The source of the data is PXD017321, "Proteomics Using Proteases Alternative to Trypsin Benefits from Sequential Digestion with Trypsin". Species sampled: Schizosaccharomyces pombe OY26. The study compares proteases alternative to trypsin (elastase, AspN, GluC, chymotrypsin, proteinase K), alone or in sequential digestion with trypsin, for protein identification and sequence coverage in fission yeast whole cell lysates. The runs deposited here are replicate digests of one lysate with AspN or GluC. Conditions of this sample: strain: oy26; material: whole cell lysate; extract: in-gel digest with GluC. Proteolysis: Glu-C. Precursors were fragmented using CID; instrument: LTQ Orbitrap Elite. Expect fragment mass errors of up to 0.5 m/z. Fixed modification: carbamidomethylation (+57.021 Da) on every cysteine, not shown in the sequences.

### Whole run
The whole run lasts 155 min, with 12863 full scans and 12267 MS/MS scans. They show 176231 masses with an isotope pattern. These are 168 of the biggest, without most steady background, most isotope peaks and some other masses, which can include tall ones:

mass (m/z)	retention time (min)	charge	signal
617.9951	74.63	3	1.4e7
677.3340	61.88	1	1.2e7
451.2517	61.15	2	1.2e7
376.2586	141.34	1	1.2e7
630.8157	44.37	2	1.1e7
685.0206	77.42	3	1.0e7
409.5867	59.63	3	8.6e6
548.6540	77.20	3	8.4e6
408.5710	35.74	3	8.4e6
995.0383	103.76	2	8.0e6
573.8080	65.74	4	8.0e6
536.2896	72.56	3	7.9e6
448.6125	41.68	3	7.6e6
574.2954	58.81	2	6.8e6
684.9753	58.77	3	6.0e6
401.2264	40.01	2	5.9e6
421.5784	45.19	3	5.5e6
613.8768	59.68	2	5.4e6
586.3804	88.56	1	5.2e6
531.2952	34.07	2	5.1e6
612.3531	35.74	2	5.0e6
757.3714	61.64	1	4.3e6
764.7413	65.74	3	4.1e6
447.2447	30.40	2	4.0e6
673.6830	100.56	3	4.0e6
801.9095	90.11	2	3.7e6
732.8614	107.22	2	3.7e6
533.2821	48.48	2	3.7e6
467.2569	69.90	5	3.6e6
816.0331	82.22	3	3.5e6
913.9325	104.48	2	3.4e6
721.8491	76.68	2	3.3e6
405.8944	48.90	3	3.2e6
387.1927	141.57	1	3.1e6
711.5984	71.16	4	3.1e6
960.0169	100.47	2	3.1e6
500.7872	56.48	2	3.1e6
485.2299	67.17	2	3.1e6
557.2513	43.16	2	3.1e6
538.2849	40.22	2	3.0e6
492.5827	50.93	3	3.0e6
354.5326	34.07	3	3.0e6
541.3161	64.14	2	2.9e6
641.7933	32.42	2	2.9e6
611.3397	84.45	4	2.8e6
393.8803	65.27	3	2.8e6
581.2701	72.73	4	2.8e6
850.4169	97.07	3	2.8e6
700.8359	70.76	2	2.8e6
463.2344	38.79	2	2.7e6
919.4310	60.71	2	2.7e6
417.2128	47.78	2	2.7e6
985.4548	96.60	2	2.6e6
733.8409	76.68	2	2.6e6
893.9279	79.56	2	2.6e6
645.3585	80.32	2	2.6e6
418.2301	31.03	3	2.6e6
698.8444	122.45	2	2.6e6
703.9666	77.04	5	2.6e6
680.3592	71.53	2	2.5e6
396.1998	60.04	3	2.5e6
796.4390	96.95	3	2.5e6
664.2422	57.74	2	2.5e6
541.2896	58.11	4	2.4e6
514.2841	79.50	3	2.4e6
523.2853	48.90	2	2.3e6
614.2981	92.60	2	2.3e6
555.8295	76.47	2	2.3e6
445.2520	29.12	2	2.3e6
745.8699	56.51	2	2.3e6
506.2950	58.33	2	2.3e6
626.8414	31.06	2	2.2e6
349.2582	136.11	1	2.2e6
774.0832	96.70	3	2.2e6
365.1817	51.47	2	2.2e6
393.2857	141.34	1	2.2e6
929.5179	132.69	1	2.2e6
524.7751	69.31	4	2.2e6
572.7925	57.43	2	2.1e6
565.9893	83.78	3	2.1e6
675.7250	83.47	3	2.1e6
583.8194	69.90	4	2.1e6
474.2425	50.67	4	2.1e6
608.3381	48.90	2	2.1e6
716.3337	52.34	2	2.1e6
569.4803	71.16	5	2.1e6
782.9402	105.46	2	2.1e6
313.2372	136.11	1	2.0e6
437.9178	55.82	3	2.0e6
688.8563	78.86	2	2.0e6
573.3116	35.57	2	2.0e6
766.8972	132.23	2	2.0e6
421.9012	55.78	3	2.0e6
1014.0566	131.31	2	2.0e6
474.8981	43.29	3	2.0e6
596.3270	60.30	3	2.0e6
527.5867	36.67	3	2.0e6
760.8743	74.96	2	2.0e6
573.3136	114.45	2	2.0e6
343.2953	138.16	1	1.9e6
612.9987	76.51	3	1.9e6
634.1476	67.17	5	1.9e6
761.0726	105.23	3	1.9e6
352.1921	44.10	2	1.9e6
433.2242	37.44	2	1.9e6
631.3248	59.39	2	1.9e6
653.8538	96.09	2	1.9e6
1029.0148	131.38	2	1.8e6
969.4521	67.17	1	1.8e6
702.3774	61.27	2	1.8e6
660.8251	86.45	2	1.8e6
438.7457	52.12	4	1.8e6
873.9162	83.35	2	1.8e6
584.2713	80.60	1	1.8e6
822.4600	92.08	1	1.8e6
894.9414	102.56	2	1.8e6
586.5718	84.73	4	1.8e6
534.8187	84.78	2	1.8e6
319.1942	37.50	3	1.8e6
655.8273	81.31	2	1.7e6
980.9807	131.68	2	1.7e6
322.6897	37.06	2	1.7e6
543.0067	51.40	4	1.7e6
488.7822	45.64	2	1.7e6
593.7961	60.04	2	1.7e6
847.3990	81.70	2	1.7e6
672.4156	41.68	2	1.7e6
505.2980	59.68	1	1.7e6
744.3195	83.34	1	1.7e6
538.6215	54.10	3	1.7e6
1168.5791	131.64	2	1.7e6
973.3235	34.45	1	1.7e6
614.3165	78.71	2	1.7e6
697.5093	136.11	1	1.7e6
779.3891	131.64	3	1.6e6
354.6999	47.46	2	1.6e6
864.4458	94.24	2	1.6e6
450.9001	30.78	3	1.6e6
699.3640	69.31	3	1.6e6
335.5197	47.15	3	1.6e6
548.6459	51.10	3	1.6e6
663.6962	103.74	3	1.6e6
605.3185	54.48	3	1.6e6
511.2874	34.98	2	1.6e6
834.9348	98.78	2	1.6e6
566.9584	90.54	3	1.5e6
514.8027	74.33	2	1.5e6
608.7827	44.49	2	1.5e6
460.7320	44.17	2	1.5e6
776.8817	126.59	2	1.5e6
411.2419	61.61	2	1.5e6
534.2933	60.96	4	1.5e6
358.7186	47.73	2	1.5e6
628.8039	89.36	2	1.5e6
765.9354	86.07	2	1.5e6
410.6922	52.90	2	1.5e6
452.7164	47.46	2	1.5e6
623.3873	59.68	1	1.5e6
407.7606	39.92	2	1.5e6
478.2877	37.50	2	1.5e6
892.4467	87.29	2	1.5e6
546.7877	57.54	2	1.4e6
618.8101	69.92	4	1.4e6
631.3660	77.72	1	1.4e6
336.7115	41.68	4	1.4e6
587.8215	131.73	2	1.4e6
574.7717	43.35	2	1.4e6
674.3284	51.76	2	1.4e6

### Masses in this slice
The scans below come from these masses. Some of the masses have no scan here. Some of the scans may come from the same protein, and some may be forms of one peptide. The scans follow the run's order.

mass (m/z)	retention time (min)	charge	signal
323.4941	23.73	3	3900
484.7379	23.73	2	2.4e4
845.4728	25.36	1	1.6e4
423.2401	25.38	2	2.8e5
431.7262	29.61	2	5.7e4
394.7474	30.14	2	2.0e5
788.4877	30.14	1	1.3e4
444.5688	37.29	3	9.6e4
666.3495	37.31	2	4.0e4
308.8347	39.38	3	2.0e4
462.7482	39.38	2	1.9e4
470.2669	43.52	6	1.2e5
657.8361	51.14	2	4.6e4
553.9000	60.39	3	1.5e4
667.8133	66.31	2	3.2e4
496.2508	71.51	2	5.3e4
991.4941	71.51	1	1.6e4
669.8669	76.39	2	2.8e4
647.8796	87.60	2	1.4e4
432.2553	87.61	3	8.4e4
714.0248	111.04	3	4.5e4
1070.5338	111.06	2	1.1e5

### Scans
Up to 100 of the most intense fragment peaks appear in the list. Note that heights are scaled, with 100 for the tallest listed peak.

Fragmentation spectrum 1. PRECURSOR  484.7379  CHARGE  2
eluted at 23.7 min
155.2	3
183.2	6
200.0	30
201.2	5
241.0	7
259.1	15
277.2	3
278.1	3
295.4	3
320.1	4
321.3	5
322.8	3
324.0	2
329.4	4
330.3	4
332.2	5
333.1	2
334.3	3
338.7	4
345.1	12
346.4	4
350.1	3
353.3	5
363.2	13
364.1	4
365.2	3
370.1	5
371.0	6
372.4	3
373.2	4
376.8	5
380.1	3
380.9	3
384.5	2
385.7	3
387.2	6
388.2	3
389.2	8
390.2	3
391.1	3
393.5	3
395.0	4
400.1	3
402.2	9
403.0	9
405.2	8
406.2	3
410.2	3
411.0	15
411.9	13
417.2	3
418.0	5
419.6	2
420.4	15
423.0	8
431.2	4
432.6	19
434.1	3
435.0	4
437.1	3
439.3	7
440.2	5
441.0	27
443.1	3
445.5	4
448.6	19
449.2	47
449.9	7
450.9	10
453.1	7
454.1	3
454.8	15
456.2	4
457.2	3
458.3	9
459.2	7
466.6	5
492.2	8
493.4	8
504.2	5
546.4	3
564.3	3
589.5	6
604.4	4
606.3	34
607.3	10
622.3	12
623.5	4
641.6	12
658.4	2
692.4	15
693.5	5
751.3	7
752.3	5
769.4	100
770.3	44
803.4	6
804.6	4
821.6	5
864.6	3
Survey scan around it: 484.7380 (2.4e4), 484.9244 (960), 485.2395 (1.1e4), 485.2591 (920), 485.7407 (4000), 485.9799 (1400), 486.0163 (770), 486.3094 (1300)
What each peak is:
y2	277.2
y3	405.2
y4	492.2
y5	606.3
y6	769.4
y7++	449.2
b2	200.0
b3	363.2
b5	564.3
b6	692.4
y2-H2O	259.1
y3-H2O	387.2
y6-H2O	751.3
b3-H2O	345.1
b7-H2O	803.4
b3 isotope	364.1
y3 isotope	406.2
y5 isotope	607.3
b6 isotope	693.5
y6 isotope	770.3
Candidate sequences:
1. AKYNSKEE, very strong, 99%
Source protein: Uncharacterized protein C458.02c (SPAC458.02c, Q9P3W6)

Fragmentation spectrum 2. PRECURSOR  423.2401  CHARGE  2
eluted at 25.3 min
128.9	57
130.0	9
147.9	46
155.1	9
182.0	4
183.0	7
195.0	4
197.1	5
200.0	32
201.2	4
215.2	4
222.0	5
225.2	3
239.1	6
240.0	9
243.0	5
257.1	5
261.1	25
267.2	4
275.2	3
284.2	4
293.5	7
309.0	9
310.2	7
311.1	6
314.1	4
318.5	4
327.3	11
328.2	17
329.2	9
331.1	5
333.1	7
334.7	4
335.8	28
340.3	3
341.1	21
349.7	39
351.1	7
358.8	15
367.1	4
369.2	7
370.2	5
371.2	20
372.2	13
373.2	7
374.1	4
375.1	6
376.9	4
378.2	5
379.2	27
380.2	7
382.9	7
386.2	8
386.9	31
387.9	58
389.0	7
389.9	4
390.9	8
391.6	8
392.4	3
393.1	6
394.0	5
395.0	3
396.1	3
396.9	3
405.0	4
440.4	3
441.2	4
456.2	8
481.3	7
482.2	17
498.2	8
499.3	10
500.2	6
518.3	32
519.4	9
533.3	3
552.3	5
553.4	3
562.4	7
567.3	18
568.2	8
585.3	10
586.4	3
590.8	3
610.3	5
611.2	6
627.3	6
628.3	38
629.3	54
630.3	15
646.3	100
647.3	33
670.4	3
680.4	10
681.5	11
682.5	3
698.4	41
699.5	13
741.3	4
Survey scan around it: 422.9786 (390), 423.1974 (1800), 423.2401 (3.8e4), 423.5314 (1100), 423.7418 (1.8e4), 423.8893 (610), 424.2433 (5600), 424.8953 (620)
What each peak is:
y1	147.9
y2	261.1
y4	518.3
y5	646.3
y6++	387.9
b2	200.0
b3	328.2
b4	456.2
b5	585.3
b6	698.4
b6++	349.7
y2-H2O	243.0
b2-NH3	183.0
b5-H2O	567.3
b6-H2O	680.4
y4 isotope	519.4
b5-H2O isotope	568.2
b5 isotope	586.4
y5 isotope	647.3
b6 isotope	699.5
Candidate sequences:
1. AKQKELE, strong, 90%

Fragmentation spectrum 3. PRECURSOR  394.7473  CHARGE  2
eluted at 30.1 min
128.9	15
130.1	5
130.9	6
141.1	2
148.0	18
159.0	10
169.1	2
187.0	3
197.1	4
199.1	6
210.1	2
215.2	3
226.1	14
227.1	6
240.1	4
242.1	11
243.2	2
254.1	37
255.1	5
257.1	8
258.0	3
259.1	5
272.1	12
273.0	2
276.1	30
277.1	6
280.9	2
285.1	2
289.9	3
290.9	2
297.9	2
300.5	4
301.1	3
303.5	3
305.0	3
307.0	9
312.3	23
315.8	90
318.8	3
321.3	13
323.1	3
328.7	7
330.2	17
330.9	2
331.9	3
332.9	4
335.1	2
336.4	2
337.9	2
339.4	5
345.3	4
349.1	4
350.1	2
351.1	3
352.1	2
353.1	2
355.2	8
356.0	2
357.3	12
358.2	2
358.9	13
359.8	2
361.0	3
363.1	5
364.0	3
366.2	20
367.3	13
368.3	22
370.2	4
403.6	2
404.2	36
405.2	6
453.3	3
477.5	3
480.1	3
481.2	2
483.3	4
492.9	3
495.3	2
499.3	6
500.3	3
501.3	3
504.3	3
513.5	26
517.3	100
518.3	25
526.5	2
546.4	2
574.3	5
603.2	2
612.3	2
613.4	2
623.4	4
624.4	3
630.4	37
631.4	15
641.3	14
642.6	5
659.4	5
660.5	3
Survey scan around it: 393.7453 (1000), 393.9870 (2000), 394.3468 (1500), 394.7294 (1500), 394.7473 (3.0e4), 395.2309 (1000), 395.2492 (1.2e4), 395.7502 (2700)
What each peak is:
y1	148.0
y2	276.1
y3	404.2
y4	517.3
y5	630.4
y5++	315.8
y6++	366.2
b2	159.0
b3	272.1
b6	641.3
b6++	321.3
b2-H2O	141.1
b3-H2O	254.1
b5-H2O	495.3
b6-H2O	623.4
y3 isotope	405.2
y4 isotope	518.3
y5 isotope	631.4
Candidate sequences:
1. GTIIKKE, very strong, 99%
Source protein: Uncharacterized protein C458.02c (SPAC458.02c, Q9P3W6)

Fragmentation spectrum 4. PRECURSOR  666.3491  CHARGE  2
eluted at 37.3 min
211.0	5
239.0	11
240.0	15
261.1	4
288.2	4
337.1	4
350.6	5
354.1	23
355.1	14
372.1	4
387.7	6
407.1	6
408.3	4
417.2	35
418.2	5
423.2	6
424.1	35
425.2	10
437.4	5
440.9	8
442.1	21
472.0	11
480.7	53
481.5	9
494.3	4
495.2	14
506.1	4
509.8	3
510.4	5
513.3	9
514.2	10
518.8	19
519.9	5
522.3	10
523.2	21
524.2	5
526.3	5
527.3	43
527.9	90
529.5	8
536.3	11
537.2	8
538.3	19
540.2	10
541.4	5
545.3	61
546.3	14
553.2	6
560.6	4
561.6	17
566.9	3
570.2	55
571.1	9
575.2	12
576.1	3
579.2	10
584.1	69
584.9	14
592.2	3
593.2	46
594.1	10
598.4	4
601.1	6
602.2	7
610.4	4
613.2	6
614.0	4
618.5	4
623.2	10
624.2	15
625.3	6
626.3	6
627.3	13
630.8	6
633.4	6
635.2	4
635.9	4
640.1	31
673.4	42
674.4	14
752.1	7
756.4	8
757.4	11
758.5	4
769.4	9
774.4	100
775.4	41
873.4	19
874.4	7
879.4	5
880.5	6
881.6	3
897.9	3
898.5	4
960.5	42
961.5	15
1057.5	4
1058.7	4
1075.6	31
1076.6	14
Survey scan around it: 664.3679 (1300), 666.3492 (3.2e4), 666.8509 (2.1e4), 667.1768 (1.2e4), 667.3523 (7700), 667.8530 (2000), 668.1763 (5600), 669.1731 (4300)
What each peak is:
y2	261.1
y3	417.2
y4	545.3
y5	673.4
y5++	337.1
y6	774.4
y6++	387.7
y7	873.4
y8	960.5
y8++	480.7
y9	1075.6
y9++	538.3
b3	372.1
b9++	536.3
y6-NH3	757.4
y9-H2O	1057.5
b2-H2O	239.0
b2-NH3	240.0
b3-H2O	354.1
b4-NH3	442.1
b5-H2O	540.2
b7-H2O	769.4
b8-NH3	898.5
y4-H2O or b9-H2O++	527.3
y3 isotope	418.2
y4 isotope	546.3
y5 isotope	674.4
y6-NH3 isotope	758.5
y6 isotope	775.4
y7 isotope	874.4
y8 isotope	961.5
y9 isotope	1076.6
Candidate sequences:
1. QQDSVTKQRIE, very strong, 99%
Source protein: Uncharacterized protein C458.02c (SPAC458.02c, Q9P3W6)

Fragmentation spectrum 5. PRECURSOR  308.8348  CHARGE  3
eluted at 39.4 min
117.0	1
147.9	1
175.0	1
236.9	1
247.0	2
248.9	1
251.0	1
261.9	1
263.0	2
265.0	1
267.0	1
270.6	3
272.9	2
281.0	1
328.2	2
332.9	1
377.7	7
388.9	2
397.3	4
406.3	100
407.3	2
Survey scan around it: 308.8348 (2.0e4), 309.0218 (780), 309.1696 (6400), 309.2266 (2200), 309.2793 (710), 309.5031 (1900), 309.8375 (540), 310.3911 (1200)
What each peak is:
y4++	270.6
y6++	377.7
y7++	406.3
y7-H2O++	397.3
Candidate sequences:
1. IGVDHRVE, very strong, 99%
Source protein: Translation initiation factor eIF2B subunit gamma (tif223, P56288)

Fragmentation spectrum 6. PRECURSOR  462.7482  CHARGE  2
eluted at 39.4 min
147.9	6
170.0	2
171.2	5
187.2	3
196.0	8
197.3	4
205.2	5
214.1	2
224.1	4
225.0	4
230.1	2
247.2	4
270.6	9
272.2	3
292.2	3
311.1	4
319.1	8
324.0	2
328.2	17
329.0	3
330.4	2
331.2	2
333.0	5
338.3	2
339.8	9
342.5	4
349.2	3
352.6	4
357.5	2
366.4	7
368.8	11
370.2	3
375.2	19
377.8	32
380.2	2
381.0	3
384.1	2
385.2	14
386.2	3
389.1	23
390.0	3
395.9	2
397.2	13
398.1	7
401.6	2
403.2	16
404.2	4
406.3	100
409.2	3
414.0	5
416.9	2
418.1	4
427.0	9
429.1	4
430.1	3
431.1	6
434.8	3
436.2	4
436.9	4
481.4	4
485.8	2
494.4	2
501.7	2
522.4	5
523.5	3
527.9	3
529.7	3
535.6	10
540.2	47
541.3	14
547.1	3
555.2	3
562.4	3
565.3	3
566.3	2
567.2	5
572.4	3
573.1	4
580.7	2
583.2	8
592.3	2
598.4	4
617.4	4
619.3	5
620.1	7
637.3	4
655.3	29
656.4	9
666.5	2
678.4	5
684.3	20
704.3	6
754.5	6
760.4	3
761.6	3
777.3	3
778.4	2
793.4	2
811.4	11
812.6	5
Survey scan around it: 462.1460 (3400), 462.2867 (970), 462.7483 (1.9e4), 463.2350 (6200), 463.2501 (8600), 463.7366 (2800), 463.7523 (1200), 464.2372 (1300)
The same neutral mass as scan 5, in a different charge state and at about the same time. Recurring here: that scan's y4++, y6++ and y7++.
What each peak is:
y1	147.9
y2	247.2
y3	403.2
y4	540.2
y4++	270.6
y5	655.3
y5++	328.2
y6++	377.8
y7	811.4
y7++	406.3
b2	171.2
b4	385.2
b6	678.4
b6++	339.8
b7	777.3
y5-H2O	637.3
y6-H2O++	368.8
y7-H2O	793.4
y7-H2O++	397.2
b7-NH3	760.4
y3 isotope	404.2
y4 isotope	541.3
y5 isotope	656.4
y7 isotope	812.6
Candidate sequences:
1. IGVDHRVE, very strong, 99%
Source protein: Translation initiation factor eIF2B subunit gamma (tif223, P56288)

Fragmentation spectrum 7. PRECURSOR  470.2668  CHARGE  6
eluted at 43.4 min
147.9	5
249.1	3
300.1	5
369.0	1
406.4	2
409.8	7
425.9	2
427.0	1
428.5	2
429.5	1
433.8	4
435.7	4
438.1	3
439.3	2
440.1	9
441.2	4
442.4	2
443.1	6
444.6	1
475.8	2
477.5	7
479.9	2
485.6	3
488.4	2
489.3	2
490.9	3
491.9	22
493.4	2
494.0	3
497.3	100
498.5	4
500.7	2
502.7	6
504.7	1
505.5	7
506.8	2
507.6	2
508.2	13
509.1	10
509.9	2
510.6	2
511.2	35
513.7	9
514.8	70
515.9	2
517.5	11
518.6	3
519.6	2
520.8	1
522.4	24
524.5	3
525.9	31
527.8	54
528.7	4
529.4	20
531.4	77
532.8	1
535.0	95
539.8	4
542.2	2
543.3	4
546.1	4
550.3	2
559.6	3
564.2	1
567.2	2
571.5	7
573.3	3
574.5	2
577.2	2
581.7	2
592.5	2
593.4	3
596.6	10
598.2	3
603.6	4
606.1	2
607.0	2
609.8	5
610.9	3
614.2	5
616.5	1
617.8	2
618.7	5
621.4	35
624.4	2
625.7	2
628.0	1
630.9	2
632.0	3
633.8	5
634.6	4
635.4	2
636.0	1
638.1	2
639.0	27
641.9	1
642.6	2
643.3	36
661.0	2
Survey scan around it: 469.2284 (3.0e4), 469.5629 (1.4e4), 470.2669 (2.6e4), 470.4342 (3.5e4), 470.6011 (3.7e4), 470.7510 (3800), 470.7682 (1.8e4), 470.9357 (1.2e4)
What each peak is: none made
Candidate sequences: no confident match

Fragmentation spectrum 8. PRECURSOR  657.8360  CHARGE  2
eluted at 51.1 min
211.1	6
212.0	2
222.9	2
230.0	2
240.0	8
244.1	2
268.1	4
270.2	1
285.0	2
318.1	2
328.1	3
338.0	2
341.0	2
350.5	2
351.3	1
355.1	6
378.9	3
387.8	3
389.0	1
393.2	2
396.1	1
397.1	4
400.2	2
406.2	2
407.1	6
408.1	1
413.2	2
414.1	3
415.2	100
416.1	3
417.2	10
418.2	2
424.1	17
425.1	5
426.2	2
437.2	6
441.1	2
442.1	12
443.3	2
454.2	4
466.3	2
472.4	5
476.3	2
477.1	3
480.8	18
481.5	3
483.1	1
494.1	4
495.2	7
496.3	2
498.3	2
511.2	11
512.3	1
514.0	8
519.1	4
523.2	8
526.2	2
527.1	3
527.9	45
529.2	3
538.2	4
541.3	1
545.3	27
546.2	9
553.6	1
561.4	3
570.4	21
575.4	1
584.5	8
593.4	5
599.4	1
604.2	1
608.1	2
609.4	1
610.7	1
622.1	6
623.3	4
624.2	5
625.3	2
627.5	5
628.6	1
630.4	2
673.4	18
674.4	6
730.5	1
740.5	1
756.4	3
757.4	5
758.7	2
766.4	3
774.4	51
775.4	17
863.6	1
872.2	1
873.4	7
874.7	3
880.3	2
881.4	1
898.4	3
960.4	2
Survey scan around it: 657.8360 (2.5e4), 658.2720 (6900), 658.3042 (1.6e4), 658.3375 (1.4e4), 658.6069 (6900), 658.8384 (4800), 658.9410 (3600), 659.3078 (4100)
Against scan 4, the neutral mass is about 17.03 Da lighter. Recurring here: scan 4's y3, y4, y5, y6, y7 and y8++. Shifted by that mass, divided by the ion's charge: that scan's b3 to 355.1, b9++ to 527.9.
What each peak is:
y3	417.2
y4	545.3
y5	673.4
y6	774.4
y7	873.4
y8++	480.8
b2	240.0
b3	355.1
b4	442.1
b8	898.4
b9++	527.9
b10++	584.5
y6-H2O	756.4
y6-NH3	757.4
b2-NH3	222.9
b3-NH3	338.0
b4-H2O	424.1
b5-H2O	523.2
b6-H2O	624.2
a4	414.1
y3 isotope	418.2
b4 isotope	443.3
y4 isotope	546.2
y5 isotope	674.4
y6 isotope	775.4
Candidate sequences:
1. [-17.0265]-QQDSVTKQRIE, very strong, 99%
Source protein: Uncharacterized protein C458.02c (SPAC458.02c, Q9P3W6)

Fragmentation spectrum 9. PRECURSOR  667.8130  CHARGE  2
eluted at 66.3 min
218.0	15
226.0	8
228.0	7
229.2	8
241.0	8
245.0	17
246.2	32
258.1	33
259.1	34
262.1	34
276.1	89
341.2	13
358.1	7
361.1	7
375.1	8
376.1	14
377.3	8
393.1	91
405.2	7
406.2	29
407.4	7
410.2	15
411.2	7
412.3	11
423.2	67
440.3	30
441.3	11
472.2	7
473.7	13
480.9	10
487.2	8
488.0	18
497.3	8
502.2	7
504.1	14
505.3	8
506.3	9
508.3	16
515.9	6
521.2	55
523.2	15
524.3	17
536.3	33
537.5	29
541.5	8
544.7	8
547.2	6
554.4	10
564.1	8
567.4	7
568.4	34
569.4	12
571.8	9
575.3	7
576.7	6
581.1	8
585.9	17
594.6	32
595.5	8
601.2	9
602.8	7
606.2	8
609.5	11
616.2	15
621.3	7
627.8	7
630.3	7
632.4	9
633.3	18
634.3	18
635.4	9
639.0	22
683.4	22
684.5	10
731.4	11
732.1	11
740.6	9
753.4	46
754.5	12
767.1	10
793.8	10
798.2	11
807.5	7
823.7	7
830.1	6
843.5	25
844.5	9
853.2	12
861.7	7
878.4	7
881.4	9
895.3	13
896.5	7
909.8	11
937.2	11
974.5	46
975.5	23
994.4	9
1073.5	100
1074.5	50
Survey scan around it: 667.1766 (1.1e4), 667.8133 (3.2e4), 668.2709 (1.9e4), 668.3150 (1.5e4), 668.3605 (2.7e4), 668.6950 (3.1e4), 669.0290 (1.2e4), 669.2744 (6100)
What each peak is:
y2	262.1
y3	361.1
y8	895.3
y9	994.4
b3	341.2
b4	440.3
b5	497.3
b6	568.4
b7	683.4
b8	843.5
b9	974.5
b10	1073.5
y8-NH3	878.4
b4-NH3	423.2
a4	412.3
b4 isotope	441.3
b6 isotope	569.4
b7 isotope	684.5
b8 isotope	844.5
y8 isotope	896.5
b9 isotope	975.5
b10 isotope	1074.5
Candidate sequences:
1. RALVGADCMVNE, very strong, 99%
Source protein: Translation initiation factor eIF2B subunit gamma (tif223, P56288)

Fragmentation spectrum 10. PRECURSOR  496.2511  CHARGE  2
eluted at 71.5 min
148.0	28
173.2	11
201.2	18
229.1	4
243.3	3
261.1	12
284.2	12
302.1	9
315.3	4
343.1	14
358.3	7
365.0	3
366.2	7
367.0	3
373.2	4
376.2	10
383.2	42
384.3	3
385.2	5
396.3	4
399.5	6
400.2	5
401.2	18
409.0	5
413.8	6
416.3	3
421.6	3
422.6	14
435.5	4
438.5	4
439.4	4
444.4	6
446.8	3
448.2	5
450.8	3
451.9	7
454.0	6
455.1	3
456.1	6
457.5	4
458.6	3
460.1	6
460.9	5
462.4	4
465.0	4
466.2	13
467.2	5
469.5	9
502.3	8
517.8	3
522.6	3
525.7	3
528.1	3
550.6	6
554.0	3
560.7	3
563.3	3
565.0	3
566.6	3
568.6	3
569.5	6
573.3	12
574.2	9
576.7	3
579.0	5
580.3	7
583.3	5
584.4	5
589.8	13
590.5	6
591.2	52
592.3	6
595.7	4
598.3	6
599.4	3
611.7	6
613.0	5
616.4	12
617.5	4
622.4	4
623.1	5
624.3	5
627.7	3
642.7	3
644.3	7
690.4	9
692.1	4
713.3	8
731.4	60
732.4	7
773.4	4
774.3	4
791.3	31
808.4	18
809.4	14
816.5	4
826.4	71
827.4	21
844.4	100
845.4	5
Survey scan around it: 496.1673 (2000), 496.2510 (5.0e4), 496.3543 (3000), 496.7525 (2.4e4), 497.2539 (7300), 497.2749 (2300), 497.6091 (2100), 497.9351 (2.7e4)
What each peak is:
y1	148.0
y2	261.1
y3	376.2
y5	591.2
y6	690.4
y7	791.3
b2	201.2
b3	302.1
b4	401.2
b5	502.3
b6	616.4
b7	731.4
b8	844.4
y5-H2O	573.3
y7-H2O	773.4
b3-H2O	284.2
b4-H2O	383.2
b6-H2O	598.3
b7-H2O	713.3
b8-H2O	826.4
a2	173.2
b4-H2O isotope	384.3
y5 isotope	592.3
b6-H2O isotope	599.4
b6 isotope	617.5
b7 isotope	732.4
b8 isotope	845.4
Candidate sequences:
1. TVTVTNDLE, very strong, 99%
Source protein: Uncharacterized protein C458.02c (SPAC458.02c, Q9P3W6)

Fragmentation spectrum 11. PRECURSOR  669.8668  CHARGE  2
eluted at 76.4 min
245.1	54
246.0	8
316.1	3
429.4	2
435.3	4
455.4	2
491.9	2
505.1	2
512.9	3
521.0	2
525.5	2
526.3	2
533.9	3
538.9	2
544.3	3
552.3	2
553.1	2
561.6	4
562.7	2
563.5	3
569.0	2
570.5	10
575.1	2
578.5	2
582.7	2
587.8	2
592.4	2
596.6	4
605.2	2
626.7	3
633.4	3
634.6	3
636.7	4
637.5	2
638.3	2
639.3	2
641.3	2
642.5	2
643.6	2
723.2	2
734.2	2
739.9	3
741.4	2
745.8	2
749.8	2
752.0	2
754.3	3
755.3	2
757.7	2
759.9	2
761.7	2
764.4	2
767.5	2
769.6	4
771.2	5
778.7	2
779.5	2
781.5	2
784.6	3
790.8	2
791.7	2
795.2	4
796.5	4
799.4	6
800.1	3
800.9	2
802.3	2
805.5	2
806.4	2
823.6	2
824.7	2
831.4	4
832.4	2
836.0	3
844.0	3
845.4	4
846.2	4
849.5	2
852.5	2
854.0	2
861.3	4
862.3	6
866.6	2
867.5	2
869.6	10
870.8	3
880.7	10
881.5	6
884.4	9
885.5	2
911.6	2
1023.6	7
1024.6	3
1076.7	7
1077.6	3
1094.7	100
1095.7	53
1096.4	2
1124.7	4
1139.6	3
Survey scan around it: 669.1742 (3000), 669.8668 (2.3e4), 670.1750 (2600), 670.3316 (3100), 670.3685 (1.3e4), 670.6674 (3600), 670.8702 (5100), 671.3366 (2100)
What each peak is:
y2	245.1
y4	455.4
y5	570.5
y9	1023.6
y10	1124.7
b3	316.1
b7	769.6
b8	884.4
b10	1094.7
b8-NH3	867.5
b10-H2O	1076.7
b8 isotope	885.5
y9 isotope	1024.6
b10 isotope	1095.7
Candidate sequences:
1. TLTPRTVDPIPE, very strong, 99%
Source protein: Uncharacterized protein C458.02c (SPAC458.02c, Q9P3W6)

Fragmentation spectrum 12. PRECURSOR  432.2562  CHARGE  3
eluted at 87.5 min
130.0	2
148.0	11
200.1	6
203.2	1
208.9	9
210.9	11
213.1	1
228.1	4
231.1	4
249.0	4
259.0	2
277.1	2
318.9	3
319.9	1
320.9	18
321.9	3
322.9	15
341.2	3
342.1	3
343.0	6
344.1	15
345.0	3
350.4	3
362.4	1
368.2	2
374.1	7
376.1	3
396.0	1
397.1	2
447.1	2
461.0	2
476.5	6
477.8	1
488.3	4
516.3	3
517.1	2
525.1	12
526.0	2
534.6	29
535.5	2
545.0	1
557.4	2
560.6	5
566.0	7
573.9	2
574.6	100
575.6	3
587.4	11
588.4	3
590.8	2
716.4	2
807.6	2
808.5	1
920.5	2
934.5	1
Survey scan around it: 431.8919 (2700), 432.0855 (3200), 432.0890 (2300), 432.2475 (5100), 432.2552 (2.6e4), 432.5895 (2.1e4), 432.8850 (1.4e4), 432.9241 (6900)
What each peak is:
y1	148.0
y3	344.1
y9++	534.6
b2	228.1
b3	341.2
b8++	476.5
b10++	574.6
y1-H2O	130.0
b2-NH3	210.9
a2	200.1
b9++ or y9-H2O++	525.1
Candidate sequences:
1. NLLKVFHVPVE, very strong, 99%
Source protein: Uncharacterized protein C458.02c (SPAC458.02c, Q9P3W6)

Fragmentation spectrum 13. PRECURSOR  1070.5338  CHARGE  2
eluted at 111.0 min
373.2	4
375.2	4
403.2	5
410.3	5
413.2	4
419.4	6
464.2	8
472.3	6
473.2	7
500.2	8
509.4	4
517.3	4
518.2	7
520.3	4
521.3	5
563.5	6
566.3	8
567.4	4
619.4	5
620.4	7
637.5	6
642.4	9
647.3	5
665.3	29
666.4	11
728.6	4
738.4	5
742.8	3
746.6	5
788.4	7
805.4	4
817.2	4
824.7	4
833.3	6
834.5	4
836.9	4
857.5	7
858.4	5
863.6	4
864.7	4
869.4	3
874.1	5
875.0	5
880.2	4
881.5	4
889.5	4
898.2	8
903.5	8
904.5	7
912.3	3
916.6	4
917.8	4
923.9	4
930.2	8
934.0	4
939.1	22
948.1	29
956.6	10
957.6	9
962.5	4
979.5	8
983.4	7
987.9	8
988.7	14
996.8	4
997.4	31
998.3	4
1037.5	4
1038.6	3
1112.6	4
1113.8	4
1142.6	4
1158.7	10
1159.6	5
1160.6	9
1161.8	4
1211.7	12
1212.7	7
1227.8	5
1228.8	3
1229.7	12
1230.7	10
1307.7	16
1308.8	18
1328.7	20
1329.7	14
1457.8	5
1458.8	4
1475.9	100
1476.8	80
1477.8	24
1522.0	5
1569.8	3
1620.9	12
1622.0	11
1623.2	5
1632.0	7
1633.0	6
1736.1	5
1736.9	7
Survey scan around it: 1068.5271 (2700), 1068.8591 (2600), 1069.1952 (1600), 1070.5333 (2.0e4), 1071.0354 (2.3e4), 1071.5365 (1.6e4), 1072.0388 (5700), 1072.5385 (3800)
What each peak is:
y5	520.3
y6	619.4
y9	962.5
y12	1307.7
y14	1475.9
y16	1632.0
b3	410.3
b4	509.4
b5	566.3
b6	665.3
b8	833.3
b14	1522.0
b15	1620.9
b16	1736.1
y14-H2O	1457.8
b6-H2O	647.3
b11-H2O	1160.6
a6	637.5
a8	805.4
y19++ or b19++	997.4
b5 isotope	567.4
b6 isotope	666.4
b11-H2O isotope	1161.8
y14 isotope	1476.8
b15 isotope	1622.0
y16 isotope	1633.0
Candidate sequences:
1. FDFVGVPAPFTKSQVDSAVE, very strong, 99%
Source protein: Uncharacterized protein C458.02c (SPAC458.02c, Q9P3W6)

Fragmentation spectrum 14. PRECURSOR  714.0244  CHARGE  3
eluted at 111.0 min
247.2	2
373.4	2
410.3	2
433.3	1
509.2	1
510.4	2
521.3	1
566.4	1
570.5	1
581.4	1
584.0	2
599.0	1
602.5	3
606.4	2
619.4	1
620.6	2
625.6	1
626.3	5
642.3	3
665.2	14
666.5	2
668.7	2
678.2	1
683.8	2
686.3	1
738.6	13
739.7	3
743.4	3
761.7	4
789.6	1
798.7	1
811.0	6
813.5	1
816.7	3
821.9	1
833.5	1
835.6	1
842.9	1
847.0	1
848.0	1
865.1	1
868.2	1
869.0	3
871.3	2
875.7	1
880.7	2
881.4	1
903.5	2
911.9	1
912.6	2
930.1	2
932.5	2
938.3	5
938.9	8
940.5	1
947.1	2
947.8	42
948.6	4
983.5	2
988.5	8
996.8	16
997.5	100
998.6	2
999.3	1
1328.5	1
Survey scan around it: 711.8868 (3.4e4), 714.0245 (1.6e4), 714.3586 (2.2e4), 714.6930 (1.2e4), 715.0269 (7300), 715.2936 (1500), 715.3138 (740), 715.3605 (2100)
What each peak is:
y14++	738.6
y16++	816.7
b3	410.3
b6	665.2
b14++	761.7
b15++	811.0
b18++	947.8
b18-H2O++	938.3
y19++ or b19++	996.8
Candidate sequences:
1. FDFVGVPAPFTKSQVDSAVE, very strong, 99%
Source protein: Uncharacterized protein C458.02c (SPAC458.02c, Q9P3W6)

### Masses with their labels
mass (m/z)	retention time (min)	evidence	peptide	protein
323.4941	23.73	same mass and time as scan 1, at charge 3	AKYNSKEE	SPAC458.02c
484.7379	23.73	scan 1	AKYNSKEE	SPAC458.02c
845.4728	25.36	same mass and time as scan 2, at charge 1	AKQKELE	-
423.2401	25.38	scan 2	AKQKELE	-
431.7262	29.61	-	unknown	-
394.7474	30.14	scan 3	GTIIKKE	SPAC458.02c
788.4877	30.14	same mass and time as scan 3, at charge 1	GTIIKKE	SPAC458.02c
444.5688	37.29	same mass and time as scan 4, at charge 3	QQDSVTKQRIE	SPAC458.02c
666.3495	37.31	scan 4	QQDSVTKQRIE	SPAC458.02c
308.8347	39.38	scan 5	IGVDHRVE	tif223
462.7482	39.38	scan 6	IGVDHRVE	tif223
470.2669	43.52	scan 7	unknown	-
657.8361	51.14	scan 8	[-17.0265]-QQDSVTKQRIE	SPAC458.02c
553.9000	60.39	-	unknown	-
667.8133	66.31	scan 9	RALVGADCMVNE	tif223
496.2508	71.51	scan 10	TVTVTNDLE	SPAC458.02c
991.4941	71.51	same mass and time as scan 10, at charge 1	TVTVTNDLE	SPAC458.02c
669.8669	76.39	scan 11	TLTPRTVDPIPE	SPAC458.02c
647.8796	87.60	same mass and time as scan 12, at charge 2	NLLKVFHVPVE	SPAC458.02c
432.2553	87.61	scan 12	NLLKVFHVPVE	SPAC458.02c
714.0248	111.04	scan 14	FDFVGVPAPFTKSQVDSAVE	SPAC458.02c
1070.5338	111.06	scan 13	FDFVGVPAPFTKSQVDSAVE	SPAC458.02c

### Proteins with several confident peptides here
- Scans 1, 3, 4, 8, 10, 11, 12, 13 and 14: 7 peptides of Uncharacterized protein C458.02c (SPAC458.02c, Q9P3W6). These scans cover residues 291-301, 322-340, 381-400, 412-422, 433-440 and 455-463 of its 468 residues.
- Scans 5, 6 and 9: 2 peptides of Translation initiation factor eIF2B subunit gamma (tif223, P56288). These scans cover residues 353-364 and 430-437 of its 458 residues.